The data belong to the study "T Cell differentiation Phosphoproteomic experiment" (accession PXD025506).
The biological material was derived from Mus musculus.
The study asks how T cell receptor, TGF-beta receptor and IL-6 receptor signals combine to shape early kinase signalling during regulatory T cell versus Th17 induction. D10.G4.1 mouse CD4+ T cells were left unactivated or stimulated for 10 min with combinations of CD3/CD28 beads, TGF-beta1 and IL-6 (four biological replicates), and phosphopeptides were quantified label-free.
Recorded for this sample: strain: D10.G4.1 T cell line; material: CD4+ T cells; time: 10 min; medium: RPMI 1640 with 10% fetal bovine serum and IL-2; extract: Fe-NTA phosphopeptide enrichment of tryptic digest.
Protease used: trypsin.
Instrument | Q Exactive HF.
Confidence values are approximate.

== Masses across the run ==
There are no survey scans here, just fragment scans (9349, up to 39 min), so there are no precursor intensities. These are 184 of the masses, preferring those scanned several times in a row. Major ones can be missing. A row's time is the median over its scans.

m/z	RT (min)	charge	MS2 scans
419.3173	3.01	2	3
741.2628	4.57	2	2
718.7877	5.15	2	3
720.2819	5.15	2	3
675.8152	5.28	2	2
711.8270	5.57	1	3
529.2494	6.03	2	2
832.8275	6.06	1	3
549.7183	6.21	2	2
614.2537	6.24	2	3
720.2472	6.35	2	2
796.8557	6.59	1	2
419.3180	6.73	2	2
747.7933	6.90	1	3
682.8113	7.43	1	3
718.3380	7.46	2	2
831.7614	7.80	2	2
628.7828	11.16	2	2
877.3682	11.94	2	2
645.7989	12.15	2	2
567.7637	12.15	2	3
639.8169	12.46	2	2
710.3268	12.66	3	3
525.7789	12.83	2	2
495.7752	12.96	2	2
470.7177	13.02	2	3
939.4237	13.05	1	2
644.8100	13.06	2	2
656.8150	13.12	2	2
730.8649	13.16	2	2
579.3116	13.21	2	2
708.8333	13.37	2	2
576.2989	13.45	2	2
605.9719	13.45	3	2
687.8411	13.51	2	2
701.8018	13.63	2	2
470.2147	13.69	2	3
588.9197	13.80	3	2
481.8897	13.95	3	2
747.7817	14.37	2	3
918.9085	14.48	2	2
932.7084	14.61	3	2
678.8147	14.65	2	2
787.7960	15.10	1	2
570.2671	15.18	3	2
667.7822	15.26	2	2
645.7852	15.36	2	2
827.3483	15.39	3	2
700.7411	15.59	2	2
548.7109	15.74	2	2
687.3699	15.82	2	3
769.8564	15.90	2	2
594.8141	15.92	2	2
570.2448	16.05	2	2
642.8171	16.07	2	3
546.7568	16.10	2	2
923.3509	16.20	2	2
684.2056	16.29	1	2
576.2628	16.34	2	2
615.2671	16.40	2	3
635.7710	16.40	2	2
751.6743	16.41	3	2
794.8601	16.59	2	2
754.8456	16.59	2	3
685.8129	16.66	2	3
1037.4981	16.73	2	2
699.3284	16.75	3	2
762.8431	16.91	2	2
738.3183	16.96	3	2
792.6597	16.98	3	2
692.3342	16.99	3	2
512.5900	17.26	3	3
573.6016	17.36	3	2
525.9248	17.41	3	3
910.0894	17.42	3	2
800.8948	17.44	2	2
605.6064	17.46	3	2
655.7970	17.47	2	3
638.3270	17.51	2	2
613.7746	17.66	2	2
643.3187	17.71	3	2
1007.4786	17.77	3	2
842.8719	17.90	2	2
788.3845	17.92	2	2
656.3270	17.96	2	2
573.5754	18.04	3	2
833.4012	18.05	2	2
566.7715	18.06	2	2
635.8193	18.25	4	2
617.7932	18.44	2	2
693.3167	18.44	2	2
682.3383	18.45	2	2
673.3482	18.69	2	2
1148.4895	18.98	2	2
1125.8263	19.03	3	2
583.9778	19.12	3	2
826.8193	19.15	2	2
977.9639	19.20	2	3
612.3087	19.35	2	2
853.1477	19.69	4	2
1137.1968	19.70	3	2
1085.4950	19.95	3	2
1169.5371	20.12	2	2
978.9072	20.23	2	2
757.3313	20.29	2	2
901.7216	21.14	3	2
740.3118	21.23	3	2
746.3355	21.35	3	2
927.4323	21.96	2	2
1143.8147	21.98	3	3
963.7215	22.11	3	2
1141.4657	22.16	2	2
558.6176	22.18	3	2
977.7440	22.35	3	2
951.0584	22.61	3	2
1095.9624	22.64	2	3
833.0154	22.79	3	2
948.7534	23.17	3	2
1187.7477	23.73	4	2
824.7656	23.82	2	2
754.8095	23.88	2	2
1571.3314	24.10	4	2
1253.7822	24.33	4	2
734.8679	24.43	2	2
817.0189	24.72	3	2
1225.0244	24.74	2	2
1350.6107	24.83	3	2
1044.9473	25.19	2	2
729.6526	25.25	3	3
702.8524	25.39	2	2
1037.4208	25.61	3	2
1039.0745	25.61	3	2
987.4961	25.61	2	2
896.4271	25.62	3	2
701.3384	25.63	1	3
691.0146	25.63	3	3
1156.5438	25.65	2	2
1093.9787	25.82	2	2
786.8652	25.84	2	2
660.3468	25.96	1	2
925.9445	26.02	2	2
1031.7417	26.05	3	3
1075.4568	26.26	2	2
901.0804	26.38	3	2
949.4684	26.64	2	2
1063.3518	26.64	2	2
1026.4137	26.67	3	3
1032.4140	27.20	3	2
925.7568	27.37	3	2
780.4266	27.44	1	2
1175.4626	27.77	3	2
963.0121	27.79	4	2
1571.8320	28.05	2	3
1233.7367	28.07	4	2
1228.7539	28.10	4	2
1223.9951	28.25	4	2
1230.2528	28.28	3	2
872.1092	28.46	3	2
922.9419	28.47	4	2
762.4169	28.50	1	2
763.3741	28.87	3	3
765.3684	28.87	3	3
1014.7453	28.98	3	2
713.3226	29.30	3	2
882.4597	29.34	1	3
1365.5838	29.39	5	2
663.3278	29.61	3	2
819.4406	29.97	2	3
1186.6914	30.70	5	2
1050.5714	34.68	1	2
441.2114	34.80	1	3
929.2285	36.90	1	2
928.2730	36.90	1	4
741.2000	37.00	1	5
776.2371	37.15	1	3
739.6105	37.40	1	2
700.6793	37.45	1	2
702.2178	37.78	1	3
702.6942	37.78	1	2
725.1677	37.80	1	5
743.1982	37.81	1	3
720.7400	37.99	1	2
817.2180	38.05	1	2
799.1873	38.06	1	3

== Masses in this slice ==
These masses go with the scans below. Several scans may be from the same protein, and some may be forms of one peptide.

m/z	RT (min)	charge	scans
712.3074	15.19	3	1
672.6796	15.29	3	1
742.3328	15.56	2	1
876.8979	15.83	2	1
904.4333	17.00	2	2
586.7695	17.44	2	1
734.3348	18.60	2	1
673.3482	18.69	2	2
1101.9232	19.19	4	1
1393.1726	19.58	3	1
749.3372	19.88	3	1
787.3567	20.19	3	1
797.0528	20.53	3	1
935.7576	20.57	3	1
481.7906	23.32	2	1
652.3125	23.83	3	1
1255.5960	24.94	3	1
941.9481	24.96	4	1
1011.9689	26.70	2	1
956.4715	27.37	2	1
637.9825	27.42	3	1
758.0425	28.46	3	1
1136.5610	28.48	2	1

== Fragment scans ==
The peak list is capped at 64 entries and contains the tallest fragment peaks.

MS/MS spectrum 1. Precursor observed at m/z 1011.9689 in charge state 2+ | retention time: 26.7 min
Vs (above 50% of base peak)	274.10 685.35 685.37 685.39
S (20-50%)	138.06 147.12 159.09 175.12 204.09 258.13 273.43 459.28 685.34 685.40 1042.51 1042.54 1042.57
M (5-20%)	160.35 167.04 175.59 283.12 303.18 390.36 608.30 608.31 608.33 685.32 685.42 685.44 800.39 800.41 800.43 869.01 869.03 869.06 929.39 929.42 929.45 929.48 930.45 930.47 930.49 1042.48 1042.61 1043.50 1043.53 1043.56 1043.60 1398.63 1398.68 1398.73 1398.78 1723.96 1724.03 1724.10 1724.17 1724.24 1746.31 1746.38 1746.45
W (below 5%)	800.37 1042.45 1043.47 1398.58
Suggested sequence: WAS(ph)SLENLLEDPEGVQR
Posterior probability: 50%
Next best: WASS(ph)LENLLEDPEGVQR 50%
These differ only in where the modification sits.
Protein: Regulator of G-protein signaling 10 (Rgs10, Q9CQE5)
Fragment matches, taking the likeliest candidate:
y1 +R: 175.12
y2 +Q: 303.18
y6: 685.37
y7 +D: 800.39
y8 +E: 929.42
y9 +L: 1042.51
y12 +ENL: 1398.68
b2 +WA: 258.13
immonium W: 159.09

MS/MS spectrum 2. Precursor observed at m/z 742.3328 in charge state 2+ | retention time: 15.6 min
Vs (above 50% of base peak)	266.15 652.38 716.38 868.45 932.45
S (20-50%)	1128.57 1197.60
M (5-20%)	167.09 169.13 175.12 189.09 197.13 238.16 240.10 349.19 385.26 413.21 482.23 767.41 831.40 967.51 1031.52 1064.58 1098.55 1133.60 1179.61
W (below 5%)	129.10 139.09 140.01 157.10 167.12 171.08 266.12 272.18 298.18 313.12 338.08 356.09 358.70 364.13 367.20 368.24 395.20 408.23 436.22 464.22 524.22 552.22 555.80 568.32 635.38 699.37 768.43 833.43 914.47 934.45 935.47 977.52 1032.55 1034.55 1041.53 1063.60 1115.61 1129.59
Suggested sequence: STS(ph)PVTDPSM(ox)PIR
Posterior probability: 95%
Protein: ETS-related transcription factor Elf-4 (Elf4, Q9Z2U4)
Fragment matches:
y3 +PIR: 385.26
y6 +PSM(ox): 716.38
y6^2: 358.70
y7 +D: 831.40
y8 +T: 932.45
y9 +V: 1031.52
y10 +P: 1128.57
b2 +ST: 189.09
b3 +S(ph): 356.09
b5 +PV: 552.22
y3-NH3: 368.24
y6-CH4SO: 652.38
y7-CH4SO: 767.41
y8-CH4SO: 868.45
y10-CH4SO: 1064.58
y11-H3PO4: 1197.60
int(PVTD): 413.21

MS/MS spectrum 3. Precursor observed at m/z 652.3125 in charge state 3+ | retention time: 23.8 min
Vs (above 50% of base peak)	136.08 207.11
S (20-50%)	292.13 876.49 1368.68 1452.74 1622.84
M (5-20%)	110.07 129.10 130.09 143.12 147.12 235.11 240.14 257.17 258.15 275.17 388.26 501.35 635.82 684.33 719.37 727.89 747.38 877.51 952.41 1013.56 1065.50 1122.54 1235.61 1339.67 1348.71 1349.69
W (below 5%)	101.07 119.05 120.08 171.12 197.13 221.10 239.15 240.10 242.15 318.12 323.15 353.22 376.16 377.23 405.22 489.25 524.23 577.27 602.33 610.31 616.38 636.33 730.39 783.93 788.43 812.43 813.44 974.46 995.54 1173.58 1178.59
Suggested sequence: AYGLLS(ph)PC(cam)HPYDILQK
Posterior probability: 99%
Protein: ARL14 effector protein (Arl14ep, Q8BIX3)
Fragment matches:
y1 +K: 147.12
y2 +Q: 275.17
y3 +L: 388.26
y4 +I: 501.35
y7 +PYD: 876.49
y8 +H: 1013.56
y9 +C(cam): 1173.58
y10^2 +P: 635.82
b3 +AYG: 292.13
y1-H2O: 129.10
y1-NH3: 130.09
y8-H2O: 995.54
y11-H3PO4: 1339.67
y12-H3PO4: 1452.74
y14-H3PO4: 1622.84
a2: 207.11
int(GL): 171.12
int(LQ): 242.15
immonium Q: 101.07
immonium H: 110.07
immonium Y: 136.08

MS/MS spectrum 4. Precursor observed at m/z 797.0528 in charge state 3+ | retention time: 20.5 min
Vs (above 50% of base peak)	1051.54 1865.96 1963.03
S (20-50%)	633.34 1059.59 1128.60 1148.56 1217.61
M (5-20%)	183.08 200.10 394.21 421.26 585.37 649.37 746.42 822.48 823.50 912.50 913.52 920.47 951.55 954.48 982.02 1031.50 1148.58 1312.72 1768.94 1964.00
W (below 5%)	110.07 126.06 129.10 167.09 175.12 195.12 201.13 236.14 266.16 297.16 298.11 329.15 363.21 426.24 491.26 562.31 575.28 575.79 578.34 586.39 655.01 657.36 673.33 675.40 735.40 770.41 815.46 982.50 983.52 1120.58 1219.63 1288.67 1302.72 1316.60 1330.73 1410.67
Suggested sequence: AQEPPPAQALAPS(ph)PPSHPDVFR
Posterior probability: 90%
Protein: Histone-lysine N-methyltransferase 2D (Kmt2d, Q6PDK2)
Fragment matches:
y1 +R: 175.12
y3 +VF: 421.26
y5 +PD: 633.34
y6 +H: 770.41
y8 +PS: 954.48
y9 +P: 1051.54
b2 +AQ: 200.10
b3 +E: 329.15
y10-H3PO4: 1120.58
y11-H3PO4: 1217.61
y12-H3PO4: 1288.67
y17-H3PO4: 1768.94
y18-H3PO4: 1865.96
y19-H3PO4: 1963.03
y19-H3PO4^2: 982.02
b2-NH3: 183.08
b7-H2O: 673.33
int(PAQ): 297.16
int(PPAQ): 394.21
int(PPPAQ): 491.26
immonium H: 110.07

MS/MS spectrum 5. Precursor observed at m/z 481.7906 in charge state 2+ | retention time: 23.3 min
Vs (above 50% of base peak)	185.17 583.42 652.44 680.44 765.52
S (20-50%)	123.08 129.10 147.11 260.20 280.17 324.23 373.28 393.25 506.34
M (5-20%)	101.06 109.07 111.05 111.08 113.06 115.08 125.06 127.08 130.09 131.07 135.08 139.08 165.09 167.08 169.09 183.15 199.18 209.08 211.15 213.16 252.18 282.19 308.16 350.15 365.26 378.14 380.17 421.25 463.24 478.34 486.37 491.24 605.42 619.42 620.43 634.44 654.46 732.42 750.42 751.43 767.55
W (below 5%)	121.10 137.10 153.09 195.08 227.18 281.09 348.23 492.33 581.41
Suggested sequence: VLS(ph)PLIIK
Posterior probability: 99%
Protein: E3 ubiquitin-protein ligase RNF169 (Rnf169, E9Q7F2)
Fragment matches:
y1 +K: 147.11
y2 +I: 260.20
y3 +I: 373.28
y4 +L: 486.37
y5 +P: 583.42
y6 +S(ph): 750.42
b2 +VL: 213.16
b3 +S(ph): 380.17
y1-H2O: 129.10
y1-NH3: 130.09
y6-H3PO4: 652.44
y6-H2O: 732.42
y7-H3PO4: 765.52
b3-H3PO4: 282.19
b5-H3PO4: 492.33
b6-H3PO4: 605.42
a2: 185.17
int(PL): 211.15
int(PLI): 324.23
int(LS(ph)P): 378.14

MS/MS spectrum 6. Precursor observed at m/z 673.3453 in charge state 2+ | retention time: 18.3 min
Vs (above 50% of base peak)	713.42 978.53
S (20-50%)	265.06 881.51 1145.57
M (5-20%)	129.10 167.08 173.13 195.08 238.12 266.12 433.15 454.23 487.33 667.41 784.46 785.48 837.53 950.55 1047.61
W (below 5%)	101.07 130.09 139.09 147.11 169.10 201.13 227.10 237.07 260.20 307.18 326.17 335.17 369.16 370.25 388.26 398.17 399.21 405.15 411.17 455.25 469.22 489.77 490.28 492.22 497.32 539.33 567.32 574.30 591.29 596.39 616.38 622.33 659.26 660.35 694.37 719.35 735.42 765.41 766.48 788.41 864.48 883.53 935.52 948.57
Suggested sequence: TVPS(ph)PAPEVQLK
Posterior probability: 99%
Protein: Nuclear pore complex protein Nup98-Nup96 (Nup98, Q6PFD9)
Fragment matches:
y1 +K: 147.11
y2 +L: 260.20
y3 +Q: 388.26
y4 +V: 487.33
y6 +PE: 713.42
y7 +A: 784.46
y8 +P: 881.51
y10 +PS(ph): 1145.57
b2 +TV: 201.13
y1-H2O: 129.10
y1-NH3: 130.09
y8-NH3: 864.48
y9-H3PO4: 950.55
a2: 173.13
int(PE): 227.10
int(PS(ph)): 265.06
int(PEV): 326.17
int(PS(ph)PA): 433.15
int(PEVQ): 454.23
int(PEVQL): 567.32
immonium Q: 101.07

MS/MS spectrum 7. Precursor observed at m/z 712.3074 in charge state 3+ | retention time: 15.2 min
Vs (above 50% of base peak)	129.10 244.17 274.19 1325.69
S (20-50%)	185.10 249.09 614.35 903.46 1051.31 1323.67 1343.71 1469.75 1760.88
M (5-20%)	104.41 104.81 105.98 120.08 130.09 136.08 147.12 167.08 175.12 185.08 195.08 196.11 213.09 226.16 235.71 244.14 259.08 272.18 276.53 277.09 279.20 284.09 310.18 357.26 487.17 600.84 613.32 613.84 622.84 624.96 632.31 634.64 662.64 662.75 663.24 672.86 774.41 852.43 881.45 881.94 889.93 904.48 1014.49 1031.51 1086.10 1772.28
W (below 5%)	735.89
Suggested sequence: M(ox)EGSFGS(ph)PSKQESSENLPK
Posterior probability: 75%
Next best: M(ox)EGS(ph)FGSPSKQESSENLPK 10%
These differ only in where the modification sits.
Protein: Activating transcription factor 7-interacting protein 1 (Atf7ip, Q7TT18)
Fragment matches, taking the likeliest candidate:
y1 +K: 147.12
y2 +P: 244.17
y3 +L: 357.26
y7: 774.41
y8 +E: 903.46
y9 +Q: 1031.51
y12 +PSK: 1343.71
b2 +M(ox)E: 277.09
y1-H2O: 129.10
y1-NH3: 130.09
y2-H2O: 226.16
y9-NH3: 1014.49
y12-H2O: 1325.69
y14-H3PO4: 1469.75
y16-H3PO4^2: 852.43
y17-H3PO4: 1760.88
b2-CH4SO: 213.09
b2-H2O: 259.08
a2: 249.09
immonium F: 120.08

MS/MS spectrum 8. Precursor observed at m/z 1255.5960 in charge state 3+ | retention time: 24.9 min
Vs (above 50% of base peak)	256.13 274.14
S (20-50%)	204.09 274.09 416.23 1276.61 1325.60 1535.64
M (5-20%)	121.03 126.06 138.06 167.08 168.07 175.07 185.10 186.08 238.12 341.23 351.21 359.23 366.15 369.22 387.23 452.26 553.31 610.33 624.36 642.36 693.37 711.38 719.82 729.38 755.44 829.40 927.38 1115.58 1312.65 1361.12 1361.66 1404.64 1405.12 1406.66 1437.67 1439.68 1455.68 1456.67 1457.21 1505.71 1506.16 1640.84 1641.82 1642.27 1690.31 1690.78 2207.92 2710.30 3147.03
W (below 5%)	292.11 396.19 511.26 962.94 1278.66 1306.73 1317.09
Suggested sequence: SSVLPSALTTSAPSSAVSVVSSVDPTHASDTGGES(ph)PGSR
Posterior probability: 75%
Next best: SSVLPSALTTSAPSSAVSVVSSVDPTHASDT(ph)GGESPGSR 10%
These differ only in where the modification sits.
Protein: Lipopolysaccharide-responsive and beige-like anchor protein (Lrba, Q9ESE1)
Fragment matches, taking the likeliest candidate:
y4: 416.23
y9: 927.38
y15: 1535.64
y27^2: 1325.60
y28^2 +A: 1361.12
y29^2 +S: 1404.64
y31^2 +TT: 1505.71
b2 +SS: 175.07
b3 +V: 274.14
b4 +L: 387.23
b7 +PSA: 642.36
b8 +L: 755.44
b12: 1115.58
y9-H3PO4: 829.40
y15-H3PO4: 1437.67
y20-H3PO4^2: 962.94
y27-H3PO4^2: 1276.61
y27-NH3^2: 1317.09
y29-H3PO4: 2710.30
y31-H3PO4^2: 1456.67
b3-H2O: 256.13
b4-H2O: 369.22
b6-H2O: 553.31
a4: 359.23
int(PS-H2O): 167.08
int(PS): 185.10

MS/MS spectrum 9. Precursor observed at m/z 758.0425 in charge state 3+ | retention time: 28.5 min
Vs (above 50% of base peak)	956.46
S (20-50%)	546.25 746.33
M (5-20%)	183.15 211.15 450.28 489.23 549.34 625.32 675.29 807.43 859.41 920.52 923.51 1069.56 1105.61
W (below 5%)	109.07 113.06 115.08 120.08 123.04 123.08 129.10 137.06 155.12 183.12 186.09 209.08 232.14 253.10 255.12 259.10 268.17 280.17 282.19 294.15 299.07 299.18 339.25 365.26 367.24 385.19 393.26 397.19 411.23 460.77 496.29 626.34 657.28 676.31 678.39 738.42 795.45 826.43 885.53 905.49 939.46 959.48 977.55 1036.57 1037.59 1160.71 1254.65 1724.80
Suggested sequence: S(ph)LPLGVEELGQLPLAEGPC(cam)GR
Posterior probability: 99%
Protein: Regulator of G-protein signaling 14 (Rgs14, P97492)
Fragment matches:
y2 +GR: 232.14
y4 +PC(cam): 489.23
y5 +G: 546.25
y6 +E: 675.29
y7 +A: 746.33
y8 +L: 859.41
y9 +P: 956.46
y10 +L: 1069.56
y12 +GQ: 1254.65
y6-H2O: 657.28
b2-H3PO4: 183.12
b3-H3PO4: 280.17
b5-H3PO4: 450.28
b6-H3PO4: 549.34
b7-H3PO4: 678.39
b8-H3PO4: 807.43
b9-H3PO4: 920.52
b11-H3PO4: 1105.61
a2: 253.10
int(LP-CO): 183.15
int(LP): 211.15
int(EE): 259.10
int(PLGV): 367.24
int(PLGVEE): 625.32

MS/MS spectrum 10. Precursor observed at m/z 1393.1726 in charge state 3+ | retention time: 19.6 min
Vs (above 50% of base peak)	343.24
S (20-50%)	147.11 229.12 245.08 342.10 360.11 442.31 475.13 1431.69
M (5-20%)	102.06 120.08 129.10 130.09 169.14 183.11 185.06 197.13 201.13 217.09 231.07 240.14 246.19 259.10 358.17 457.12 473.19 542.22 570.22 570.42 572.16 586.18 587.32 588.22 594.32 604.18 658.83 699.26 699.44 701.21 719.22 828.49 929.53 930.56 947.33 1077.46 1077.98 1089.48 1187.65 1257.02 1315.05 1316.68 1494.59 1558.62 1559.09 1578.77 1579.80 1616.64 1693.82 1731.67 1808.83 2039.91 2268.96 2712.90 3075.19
Suggested sequence: LDEDDEDDDEDDEDDEDDDDDDFDEEETEEKVPVK
Posterior probability: 90%
Protein: Nucleophosmin (Npm1, Q61937)
Fragment matches:
y1 +K: 147.11
y2 +V: 246.19
y3 +P: 343.24
y4 +V: 442.31
y6 +EK: 699.44
y7 +E: 828.49
y8 +T: 929.53
y10 +EE: 1187.65
y10^2: 594.32
y11 +E: 1316.68
y11^2: 658.83
y12 +D: 1431.69
y13 +F: 1578.77
y14 +D: 1693.82
y15 +D: 1808.83
y18^2 +DDD: 1077.46
y19 +D: 2268.96
y21^2 +DE: 1257.02
y26^2: 1558.62
b2 +LD: 229.12
b3 +E: 358.17
b4 +D: 473.19
b5 +D: 588.22
b8 +EDD: 947.33
y1-H2O: 129.10
y1-NH3: 130.09
b5-H2O: 570.22
b6-H2O: 699.26
a2: 201.13
int(VP-CO): 169.14
int(VP): 197.13
int(DE): 245.08
int(EE): 259.10
int(DED-H2O): 342.10
int(DED): 360.11
int(DEDD): 475.13
immonium E: 102.06
immonium F: 120.08

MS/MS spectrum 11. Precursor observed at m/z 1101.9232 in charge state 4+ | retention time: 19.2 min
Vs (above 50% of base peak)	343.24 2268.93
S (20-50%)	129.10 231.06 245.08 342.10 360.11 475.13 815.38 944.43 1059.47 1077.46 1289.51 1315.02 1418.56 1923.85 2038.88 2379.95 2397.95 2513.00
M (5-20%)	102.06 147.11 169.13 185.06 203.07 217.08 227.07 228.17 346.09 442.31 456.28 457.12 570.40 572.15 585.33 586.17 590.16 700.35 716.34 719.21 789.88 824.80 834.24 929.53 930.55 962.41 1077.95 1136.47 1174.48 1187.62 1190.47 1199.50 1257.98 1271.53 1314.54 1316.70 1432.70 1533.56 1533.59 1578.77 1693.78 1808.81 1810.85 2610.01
Compared with scan 10, the neutral mass is about 227.17 Da heavier. Shared peaks include scan 10's y4, y8, y10, y13, y14, y15, y18^2 and y19. Moved by the same mass: that scan's b2 to 456.28 (b4 here), b3 to 585.33 (b5 here), b4 to 700.35 (b6 here), b5 to 815.38 (b7 here), b8 to 1174.48 (b10 here).
Suggested sequence: VKLDEDDEDDDEDDEDDEDDDDDDFDEEETEEKVPVK
Posterior probability: 99%
Protein: Nucleophosmin (Npm1, Q61937)
Fragment matches:
y1 +K: 147.11
y3 +PV: 343.24
y4 +V: 442.31
y5 +K: 570.40
y8 +TEE: 929.53
y10 +EE: 1187.62
y12^2 +DE: 716.34
y13 +F: 1578.77
y13^2: 789.88
y14 +D: 1693.78
y15 +D: 1808.81
y16 +D: 1923.85
y17 +D: 2038.88
y18^2 +D: 1077.46
y19 +D: 2268.93
y20 +E: 2397.95
y20^2: 1199.50
y21 +D: 2513.00
b2 +VK: 228.17
b4 +LD: 456.28
b5 +E: 585.33
b6 +D: 700.35
b7 +D: 815.38
b8 +E: 944.43
b10 +DD: 1174.48
b11 +D: 1289.51
b12 +E: 1418.56
b13 +D: 1533.56
b14^2 +D: 824.80
y1-H2O: 129.10
y20-H2O: 2379.95
y22-H2O: 2610.01
int(DD-CO): 203.07
int(DE-CO): 217.08
int(DE-H2O): 227.07
int(DD): 231.06
int(DE): 245.08
int(DED-H2O): 342.10
int(DDD): 346.09
int(DED): 360.11
int(DEDD): 475.13
immonium E: 102.06

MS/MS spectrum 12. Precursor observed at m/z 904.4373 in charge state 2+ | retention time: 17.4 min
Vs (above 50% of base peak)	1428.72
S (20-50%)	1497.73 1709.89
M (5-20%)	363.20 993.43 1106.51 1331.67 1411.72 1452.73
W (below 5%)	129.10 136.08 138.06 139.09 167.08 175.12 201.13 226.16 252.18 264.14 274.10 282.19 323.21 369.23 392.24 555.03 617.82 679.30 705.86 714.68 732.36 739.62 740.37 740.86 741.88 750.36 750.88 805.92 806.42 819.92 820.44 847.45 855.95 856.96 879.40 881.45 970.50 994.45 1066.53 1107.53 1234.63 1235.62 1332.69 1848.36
Suggested sequence: VLS(ph)PPKLNEANSDTSR
Posterior probability: 99%
Protein: Ran-binding protein 3 (Ranbp3, Q9CT10)
Fragment matches:
y1 +R: 175.12
y3 +TS: 363.20
y6 +NSD: 679.30
y9 +NEA: 993.43
y10 +L: 1106.51
y12 +PK: 1331.67
y13 +P: 1428.72
y13-H2O^2: 705.86
y14-H3PO4: 1497.73
y15-H3PO4^2: 805.92

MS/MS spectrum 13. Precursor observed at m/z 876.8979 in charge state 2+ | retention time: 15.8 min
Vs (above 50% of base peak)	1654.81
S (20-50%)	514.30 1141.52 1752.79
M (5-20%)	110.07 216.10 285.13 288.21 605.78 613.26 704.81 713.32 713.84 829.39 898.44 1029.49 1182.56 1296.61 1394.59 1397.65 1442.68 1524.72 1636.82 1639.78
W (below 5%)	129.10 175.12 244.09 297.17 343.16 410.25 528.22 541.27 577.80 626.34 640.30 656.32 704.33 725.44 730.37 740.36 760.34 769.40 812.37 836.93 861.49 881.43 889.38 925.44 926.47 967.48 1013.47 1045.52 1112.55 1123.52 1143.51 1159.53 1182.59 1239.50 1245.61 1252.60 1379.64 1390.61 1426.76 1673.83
Suggested sequence: RAS(ph)ISEPSDTDPELR
Posterior probability: 70%
Next best: RASIS(ph)EPSDTDPELR 25%
These differ only in where the modification sits.
Protein: Serine/threonine-protein kinase 11-interacting protein (Stk11ip, Q3TAA7)
Fragment matches, taking the likeliest candidate:
y1 +R: 175.12
y2 +L: 288.21
y4 +PE: 514.30
y6 +TD: 730.37
y9 +PSD: 1029.49
b11: 1239.50
b3-H3PO4: 297.17
b4-H3PO4: 410.25
b6-H3PO4: 626.34
b9-H3PO4: 925.44
b11-H3PO4: 1141.52
precursor: 1752.79

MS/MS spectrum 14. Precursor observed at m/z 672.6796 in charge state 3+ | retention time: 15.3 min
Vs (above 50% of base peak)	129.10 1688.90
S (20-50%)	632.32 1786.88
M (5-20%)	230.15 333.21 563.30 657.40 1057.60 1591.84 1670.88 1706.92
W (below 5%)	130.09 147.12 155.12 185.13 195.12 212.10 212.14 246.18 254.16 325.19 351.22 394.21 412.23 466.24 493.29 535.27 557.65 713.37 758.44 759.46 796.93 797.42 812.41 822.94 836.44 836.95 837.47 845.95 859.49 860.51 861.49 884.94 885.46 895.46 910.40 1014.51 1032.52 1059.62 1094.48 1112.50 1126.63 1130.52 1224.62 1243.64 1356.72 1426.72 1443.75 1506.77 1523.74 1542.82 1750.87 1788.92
Suggested sequence: TKPPRPDS(ph)PTTTPNISVK
Posterior probability: 75%
Next best: T(ph)KPPRPDSPTTTPNISVK 15%
These differ only in where the modification sits.
Protein: ETS-related transcription factor Elf-1 (Elf1, Q60775)
Fragment matches, taking the likeliest candidate:
y1 +K: 147.12
y2 +V: 246.18
y3 +S: 333.21
y6 +PNI: 657.40
y7 +T: 758.44
y8 +T: 859.49
y10 +PT: 1057.60
y16: 1786.88
b2 +TK: 230.15
y1-H2O: 129.10
y1-NH3: 130.09
y15-H3PO4: 1591.84
y16-H3PO4: 1688.90
y16-H2O^2: 884.94
b16-H3PO4^2: 836.95
int(PN): 212.10
int(PR): 254.16
int(PRPD): 466.24
int(PPRPD): 563.30

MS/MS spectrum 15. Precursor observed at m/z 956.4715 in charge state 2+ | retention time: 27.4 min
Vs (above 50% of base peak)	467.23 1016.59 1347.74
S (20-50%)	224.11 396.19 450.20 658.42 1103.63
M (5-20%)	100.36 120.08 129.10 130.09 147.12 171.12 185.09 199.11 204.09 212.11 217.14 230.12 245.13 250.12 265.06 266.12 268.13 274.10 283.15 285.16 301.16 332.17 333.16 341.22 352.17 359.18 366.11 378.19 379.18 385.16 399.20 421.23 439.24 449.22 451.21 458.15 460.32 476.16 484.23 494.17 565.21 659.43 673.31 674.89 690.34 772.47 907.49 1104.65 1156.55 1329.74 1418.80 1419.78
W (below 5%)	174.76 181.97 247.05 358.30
Suggested sequence: S(ph)PTQAPFSPFNPTSLIK
Posterior probability: 95%
Protein: ETS-related transcription factor Elf-4 (Elf4, Q9Z2U4)
Fragment matches:
y1 +K: 147.12
y4 +SLI: 460.32
y6 +PT: 658.42
y7 +N: 772.47
y9 +PF: 1016.59
y10 +S: 1103.63
y13 +APF: 1418.80
b2 +S(ph)P: 265.06
b3 +T: 366.11
b4 +Q: 494.17
b5 +A: 565.21
y1-H2O: 129.10
y1-NH3: 130.09
y12-H2O: 1329.74
b2-H2O: 247.05
b3-H3PO4: 268.13
b4-H2O: 476.16
b11-H3PO4: 1156.55
precursor-H3PO4^2: 907.49
int(PT-CO): 171.12
int(SP): 185.09
int(PT): 199.11
int(NP): 212.11
int(PF-CO): 217.14
int(TQ): 230.12
int(PF): 245.13
int(TQA-H2O): 283.15
int(TQA): 301.16
int(PFS): 332.17
int(PFN): 359.18
immonium F: 120.08

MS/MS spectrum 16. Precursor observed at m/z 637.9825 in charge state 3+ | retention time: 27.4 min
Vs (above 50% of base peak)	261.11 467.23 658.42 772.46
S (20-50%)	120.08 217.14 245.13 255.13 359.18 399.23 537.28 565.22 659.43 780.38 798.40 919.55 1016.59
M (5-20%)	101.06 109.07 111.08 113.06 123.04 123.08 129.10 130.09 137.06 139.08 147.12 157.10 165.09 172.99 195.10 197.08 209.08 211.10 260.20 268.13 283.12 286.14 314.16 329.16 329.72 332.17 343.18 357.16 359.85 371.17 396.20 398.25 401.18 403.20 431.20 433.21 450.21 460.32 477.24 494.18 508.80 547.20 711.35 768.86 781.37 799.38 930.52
Same neutral mass as scan 15, at another charge and at about the same time. The peaks in common include that scan's b4, b5, y1, y4, y6 and y9.
Suggested sequence: S(ph)PTQAPFSPFNPTSLIK
Posterior probability: 95%
Protein: ETS-related transcription factor Elf-4 (Elf4, Q9Z2U4)
Fragment matches:
y1 +K: 147.12
y2 +I: 260.20
y4 +SL: 460.32
y6 +PT: 658.42
y6^2: 329.72
y8 +FN: 919.55
y9 +P: 1016.59
y9^2: 508.80
b4: 494.18
b5 +A: 565.22
y1-H2O: 129.10
y1-NH3: 130.09
b3-H3PO4: 268.13
b4-H3PO4: 396.20
b5-H2O: 547.20
b7-H3PO4: 711.35
int(PTS): 286.14
int(PFS-H2O): 314.16
int(PFS): 332.17
int(PFN): 359.18
int(APFS): 403.20
immonium F: 120.08

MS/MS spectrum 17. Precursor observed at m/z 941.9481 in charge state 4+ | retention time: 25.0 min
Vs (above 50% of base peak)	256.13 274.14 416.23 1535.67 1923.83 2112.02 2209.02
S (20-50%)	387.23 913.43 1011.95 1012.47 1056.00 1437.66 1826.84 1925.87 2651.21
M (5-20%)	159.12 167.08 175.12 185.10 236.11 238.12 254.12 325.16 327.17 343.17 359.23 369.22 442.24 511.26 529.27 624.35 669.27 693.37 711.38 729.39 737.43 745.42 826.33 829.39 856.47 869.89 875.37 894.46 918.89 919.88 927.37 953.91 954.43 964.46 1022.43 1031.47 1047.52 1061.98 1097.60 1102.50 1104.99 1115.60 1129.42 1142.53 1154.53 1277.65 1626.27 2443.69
Suggested sequence: SSVLPSALTTSAPSSAVSVVSSVDPTHASDTGGES(ph)PGSR
Posterior probability: 90%
Protein: Lipopolysaccharide-responsive and beige-like anchor protein (Lrba, Q9ESE1)
Fragment matches:
y1 +R: 175.12
y4 +PGS: 416.23
y8: 826.33
y9 +T: 927.37
y11 +SD: 1129.42
y13^2 +HA: 669.27
y17^2: 875.37
y18^2 +S: 918.89
y19 +S: 1923.83
y20^2 +V: 1011.95
y22^2 +SV: 1104.99
y23^2 +V: 1154.53
b3 +SSV: 274.14
b4 +L: 387.23
b9: 856.47
b12 +TSA: 1115.60
y9-H3PO4: 829.39
y11-H3PO4: 1031.47
y12-H3PO4: 1102.50
y15-H3PO4: 1437.66
y18-H3PO4^2: 869.89
y21-H3PO4^2: 1012.47
y22-H3PO4^2: 1056.00
b3-H2O: 256.13
b4-H2O: 369.22
b7-H2O: 624.35
b8-H2O: 737.43
b12-H2O: 1097.60
b35-H3PO4^2: 1626.27
a4: 359.23
int(SAPS): 343.17
int(PSSAV): 442.24
int(PSSAVS): 529.27

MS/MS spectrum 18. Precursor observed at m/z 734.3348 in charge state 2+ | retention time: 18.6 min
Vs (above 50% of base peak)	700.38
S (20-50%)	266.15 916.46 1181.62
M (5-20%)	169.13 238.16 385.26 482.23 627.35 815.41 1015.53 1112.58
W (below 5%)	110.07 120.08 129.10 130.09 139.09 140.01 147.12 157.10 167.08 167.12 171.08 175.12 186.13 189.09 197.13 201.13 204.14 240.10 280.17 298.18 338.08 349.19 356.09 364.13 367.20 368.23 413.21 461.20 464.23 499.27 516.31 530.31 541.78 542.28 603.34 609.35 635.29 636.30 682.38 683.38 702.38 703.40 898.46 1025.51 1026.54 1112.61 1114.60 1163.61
Relative to scan 2, the neutral mass is about 16.00 Da lighter. Shared peaks include that scan's b2 and y3. Shifted by that mass: that scan's y6 to 700.38, y7 to 815.41, y8 to 916.46, y9 to 1015.53, y10 to 1112.58.
Suggested sequence: STS(ph)PVTDPSMPIR
Posterior probability: 98%
Protein: ETS-related transcription factor Elf-4 (Elf4, Q9Z2U4)
Fragment matches:
y1 +R: 175.12
y3 +PI: 385.26
y4 +M: 516.31
y5 +S: 603.34
y6 +P: 700.38
y7 +D: 815.41
y8 +T: 916.46
y9 +V: 1015.53
y10 +P: 1112.58
b2 +ST: 189.09
y3-NH3: 368.23
y4-NH3: 499.27
y6-H2O: 682.38
y8-H2O: 898.46
y11-H3PO4: 1181.62
b2-H2O: 171.08
b3-H2O: 338.08

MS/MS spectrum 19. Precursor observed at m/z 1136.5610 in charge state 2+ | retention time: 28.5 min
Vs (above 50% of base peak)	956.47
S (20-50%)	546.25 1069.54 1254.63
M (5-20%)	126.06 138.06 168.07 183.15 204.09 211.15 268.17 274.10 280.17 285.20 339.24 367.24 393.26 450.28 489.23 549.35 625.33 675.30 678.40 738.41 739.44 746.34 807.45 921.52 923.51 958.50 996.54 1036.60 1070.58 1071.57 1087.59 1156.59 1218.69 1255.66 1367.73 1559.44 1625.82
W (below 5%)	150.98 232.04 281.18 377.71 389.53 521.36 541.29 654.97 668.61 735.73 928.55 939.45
Same neutral mass as scan 9, in a different charge state and at about the same time. The peaks in common include that scan's y4, y5, y6, y7, y9, y10 and y12.
Suggested sequence: S(ph)LPLGVEELGQLPLAEGPC(cam)GR
Posterior probability: 99%
Protein: Regulator of G-protein signaling 14 (Rgs14, P97492)
Fragment matches:
y4: 489.23
y5 +G: 546.25
y6 +E: 675.30
y7 +A: 746.34
y9 +PL: 956.47
y10 +L: 1069.54
y12 +GQ: 1254.63
y13 +L: 1367.73
y15 +EE: 1625.82
y9-NH3: 939.45
b3-H3PO4: 280.17
b4-H3PO4: 393.26
b5-H3PO4: 450.28
b6-H3PO4: 549.35
b7-H3PO4: 678.40
b8-H3PO4: 807.45
b12-H3PO4: 1218.69
precursor-H3PO4^2: 1087.59
int(PLGVEE): 625.33

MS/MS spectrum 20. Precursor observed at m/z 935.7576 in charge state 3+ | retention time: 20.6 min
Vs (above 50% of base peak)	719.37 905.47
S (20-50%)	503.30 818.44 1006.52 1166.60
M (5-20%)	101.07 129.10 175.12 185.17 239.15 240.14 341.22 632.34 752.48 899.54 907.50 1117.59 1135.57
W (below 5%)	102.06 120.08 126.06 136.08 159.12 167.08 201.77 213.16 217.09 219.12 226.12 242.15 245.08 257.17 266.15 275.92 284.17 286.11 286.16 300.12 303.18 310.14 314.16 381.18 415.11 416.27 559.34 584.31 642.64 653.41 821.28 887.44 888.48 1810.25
Suggested sequence: VLQKPSVFGSDS(ph)DDDETSVSESLQR
Posterior probability: 50%
Next best: VLQKPSVFGS(ph)DSDDDETSVSESLQR 45%
These differ only in where the modification sits.
Protein: Nuclear speckle splicing regulatory protein 1 (Nsrp1, Q5NCR9)
Fragment matches, taking the likeliest candidate:
y1 +R: 175.12
y2 +Q: 303.18
y3 +L: 416.27
y4 +S: 503.30
y5 +E: 632.34
y6 +S: 719.37
y7 +V: 818.44
y8 +S: 905.47
y9 +T: 1006.52
y10 +E: 1135.57
b2 +VL: 213.16
b3 +Q: 341.22
b6 +KPS: 653.41
b7 +V: 752.48
b8 +F: 899.54
y2-NH3: 286.16
a2: 185.17
int(DE): 245.08
immonium Q: 101.07
immonium E: 102.06
immonium F: 120.08

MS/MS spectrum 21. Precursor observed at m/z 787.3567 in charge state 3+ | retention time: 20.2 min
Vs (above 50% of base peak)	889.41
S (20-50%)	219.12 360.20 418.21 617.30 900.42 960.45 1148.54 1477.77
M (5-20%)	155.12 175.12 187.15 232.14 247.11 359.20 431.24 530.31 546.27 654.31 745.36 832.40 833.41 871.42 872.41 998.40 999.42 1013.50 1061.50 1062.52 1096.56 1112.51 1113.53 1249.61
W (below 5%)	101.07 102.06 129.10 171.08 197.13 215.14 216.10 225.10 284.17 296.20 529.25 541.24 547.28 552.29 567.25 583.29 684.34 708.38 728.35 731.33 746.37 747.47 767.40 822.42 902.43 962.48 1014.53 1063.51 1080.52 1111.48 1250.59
Suggested sequence: M(ox)VLAVS(ph)DGELTSTAGSQAQGEGR
Posterior probability: 99%
Protein: Regulator of G-protein signaling 14 (Rgs14, P97492)
Fragment matches:
y1 +R: 175.12
y2 +G: 232.14
y4 +GE: 418.21
y5 +Q: 546.27
y6 +A: 617.30
y7 +Q: 745.36
y8 +S: 832.40
y9 +G: 889.41
y10 +A: 960.45
y11 +T: 1061.50
y12 +S: 1148.54
b2 +M(ox)V: 247.11
b3 +L: 360.20
b4 +A: 431.24
b5 +V: 530.31
b9: 998.40
b10 +L: 1111.48
y5-NH3: 529.25
b9-H3PO4: 900.42
b10-H3PO4: 1013.50
a2: 219.12
immonium Q: 101.07
immonium E: 102.06

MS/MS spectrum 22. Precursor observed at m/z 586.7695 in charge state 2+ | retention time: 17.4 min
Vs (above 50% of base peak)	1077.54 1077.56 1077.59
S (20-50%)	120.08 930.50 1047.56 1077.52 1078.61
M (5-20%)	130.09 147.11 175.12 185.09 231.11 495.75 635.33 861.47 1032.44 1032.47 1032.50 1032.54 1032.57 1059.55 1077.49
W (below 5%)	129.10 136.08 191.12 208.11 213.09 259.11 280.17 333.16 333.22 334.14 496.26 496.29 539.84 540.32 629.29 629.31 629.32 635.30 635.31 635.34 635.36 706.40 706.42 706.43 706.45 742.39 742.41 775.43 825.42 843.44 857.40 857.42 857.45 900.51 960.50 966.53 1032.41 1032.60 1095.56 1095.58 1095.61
Suggested sequence: DPSS(ph)PLYSVK
Posterior probability: 55%
Next best: DPS(ph)SPLYSVK 30%
These differ only in where the modification sits.
Protein: ATP-dependent RNA helicase DDX19A (Ddx19a, Q61655) (or a close relative)
Fragment matches, taking the likeliest candidate:
y1 +K: 147.11
y3 +SV: 333.22
y6 +PLY: 706.42
b2 +DP: 213.09
y1-NH3: 130.09
y7-H3PO4: 775.43
a2: 185.09
immonium Y: 136.08

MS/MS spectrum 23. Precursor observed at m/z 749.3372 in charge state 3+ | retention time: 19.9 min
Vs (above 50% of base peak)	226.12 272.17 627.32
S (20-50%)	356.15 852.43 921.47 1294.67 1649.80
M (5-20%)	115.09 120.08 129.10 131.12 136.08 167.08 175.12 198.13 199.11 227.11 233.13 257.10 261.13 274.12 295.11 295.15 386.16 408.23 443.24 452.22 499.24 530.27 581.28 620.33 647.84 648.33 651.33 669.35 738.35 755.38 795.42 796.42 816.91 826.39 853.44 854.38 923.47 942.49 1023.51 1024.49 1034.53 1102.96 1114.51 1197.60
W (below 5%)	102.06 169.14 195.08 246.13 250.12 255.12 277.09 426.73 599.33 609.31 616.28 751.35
Suggested sequence: LC(cam)PQPEEPYLS(ph)PQPEEPR
Posterior probability: 99%
Protein: Histone-lysine N-methyltransferase 2D (Kmt2d, Q6PDK2)
Fragment matches:
y1 +R: 175.12
y2 +P: 272.17
y4 +EE: 530.27
y5 +P: 627.32
y6 +Q: 755.38
y7 +P: 852.43
b2 +LC(cam): 274.12
b4 +PQ: 499.24
b7 +PEE: 854.38
y5-H2O: 609.31
y6-NH3: 738.35
y9-H3PO4: 1034.53
y9-H2O: 1114.51
y10-H3PO4: 1197.60
y11-H3PO4: 1294.67
y11-H3PO4^2: 647.84
y14-H3PO4: 1649.80
a2: 246.13
a7: 826.39
int(PQ): 226.12
int(PY-CO): 233.13
int(PY): 261.13
int(PEE): 356.15
int(C(cam)PQ): 386.16
int(PQPE): 452.22
immonium E: 102.06
immonium Y: 136.08

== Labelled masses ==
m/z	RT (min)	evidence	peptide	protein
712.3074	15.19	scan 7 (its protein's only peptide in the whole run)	M(ox)EGSFGS(ph)PSKQESSENLPK (site uncertain)	Atf7ip (rests on one peptide)
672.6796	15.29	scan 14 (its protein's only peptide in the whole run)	TKPPRPDS(ph)PTTTPNISVK (site uncertain)	Elf1 (rests on one peptide)
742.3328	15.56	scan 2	STS(ph)PVTDPSM(ox)PIR	Elf4
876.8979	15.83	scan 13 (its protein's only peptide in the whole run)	RAS(ph)ISEPSDTDPELR (site uncertain)	Stk11ip (rests on one peptide)
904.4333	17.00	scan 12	VLS(ph)PPKLNEANSDTSR	Ranbp3
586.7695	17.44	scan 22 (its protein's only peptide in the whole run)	DPSS(ph)PLYSVK (site uncertain)	Ddx19a (or a close relative) (rests on one peptide)
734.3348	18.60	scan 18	STS(ph)PVTDPSMPIR	Elf4
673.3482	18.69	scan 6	TVPS(ph)PAPEVQLK	Nup98
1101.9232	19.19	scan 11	VKLDEDDEDDDEDDEDDEDDDDDDFDEEETEEKVPVK	Npm1
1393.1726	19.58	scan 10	LDEDDEDDDEDDEDDEDDDDDDFDEEETEEKVPVK	Npm1
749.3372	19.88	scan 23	LC(cam)PQPEEPYLS(ph)PQPEEPR	Kmt2d
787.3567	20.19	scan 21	M(ox)VLAVS(ph)DGELTSTAGSQAQGEGR	Rgs14
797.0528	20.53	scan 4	AQEPPPAQALAPS(ph)PPSHPDVFR	Kmt2d
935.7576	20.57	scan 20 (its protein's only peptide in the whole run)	VLQKPSVFGSDS(ph)DDDETSVSESLQR (site uncertain)	Nsrp1 (rests on one peptide)
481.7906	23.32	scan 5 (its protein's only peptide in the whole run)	VLS(ph)PLIIK	Rnf169 (rests on one peptide)
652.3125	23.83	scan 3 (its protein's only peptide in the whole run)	AYGLLS(ph)PC(cam)HPYDILQK	Arl14ep (rests on one peptide)
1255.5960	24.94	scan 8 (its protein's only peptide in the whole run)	SSVLPSALTTSAPSSAVSVVSSVDPTHASDTGGES(ph)PGSR (site uncertain)	Lrba (rests on one peptide)
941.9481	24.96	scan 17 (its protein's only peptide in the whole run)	SSVLPSALTTSAPSSAVSVVSSVDPTHASDTGGES(ph)PGSR	Lrba (rests on one peptide)
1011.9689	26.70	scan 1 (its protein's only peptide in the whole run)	WAS(ph)SLENLLEDPEGVQR (site uncertain)	Rgs10 (rests on one peptide)
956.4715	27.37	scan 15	S(ph)PTQAPFSPFNPTSLIK	Elf4
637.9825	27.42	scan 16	S(ph)PTQAPFSPFNPTSLIK	Elf4
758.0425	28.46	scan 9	S(ph)LPLGVEELGQLPLAEGPC(cam)GR	Rgs14
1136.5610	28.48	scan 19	S(ph)LPLGVEELGQLPLAEGPC(cam)GR	Rgs14

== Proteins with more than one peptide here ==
- Scans 2, 15, 16 and 18: 2 peptides of ETS-related transcription factor Elf-4 (Elf4, Q9Z2U4). These scans cover residues 185-197 and 633-649 of its 655 residues.
- Scans 4 and 23: 2 peptides of Histone-lysine N-methyltransferase 2D (Kmt2d, Q6PDK2). These scans cover residues 717-734 and 2306-2327 of its 5588 residues.
- Scans 9, 19 and 21: 2 peptides of Regulator of G-protein signaling 14 (Rgs14, P97492). These scans cover residues 15-37 and 218-238 of its 547 residues.
- Scans 10 and 11: 2 peptides of Nucleophosmin (Npm1, Q61937). These scans cover residues 156-192 of its 292 residues.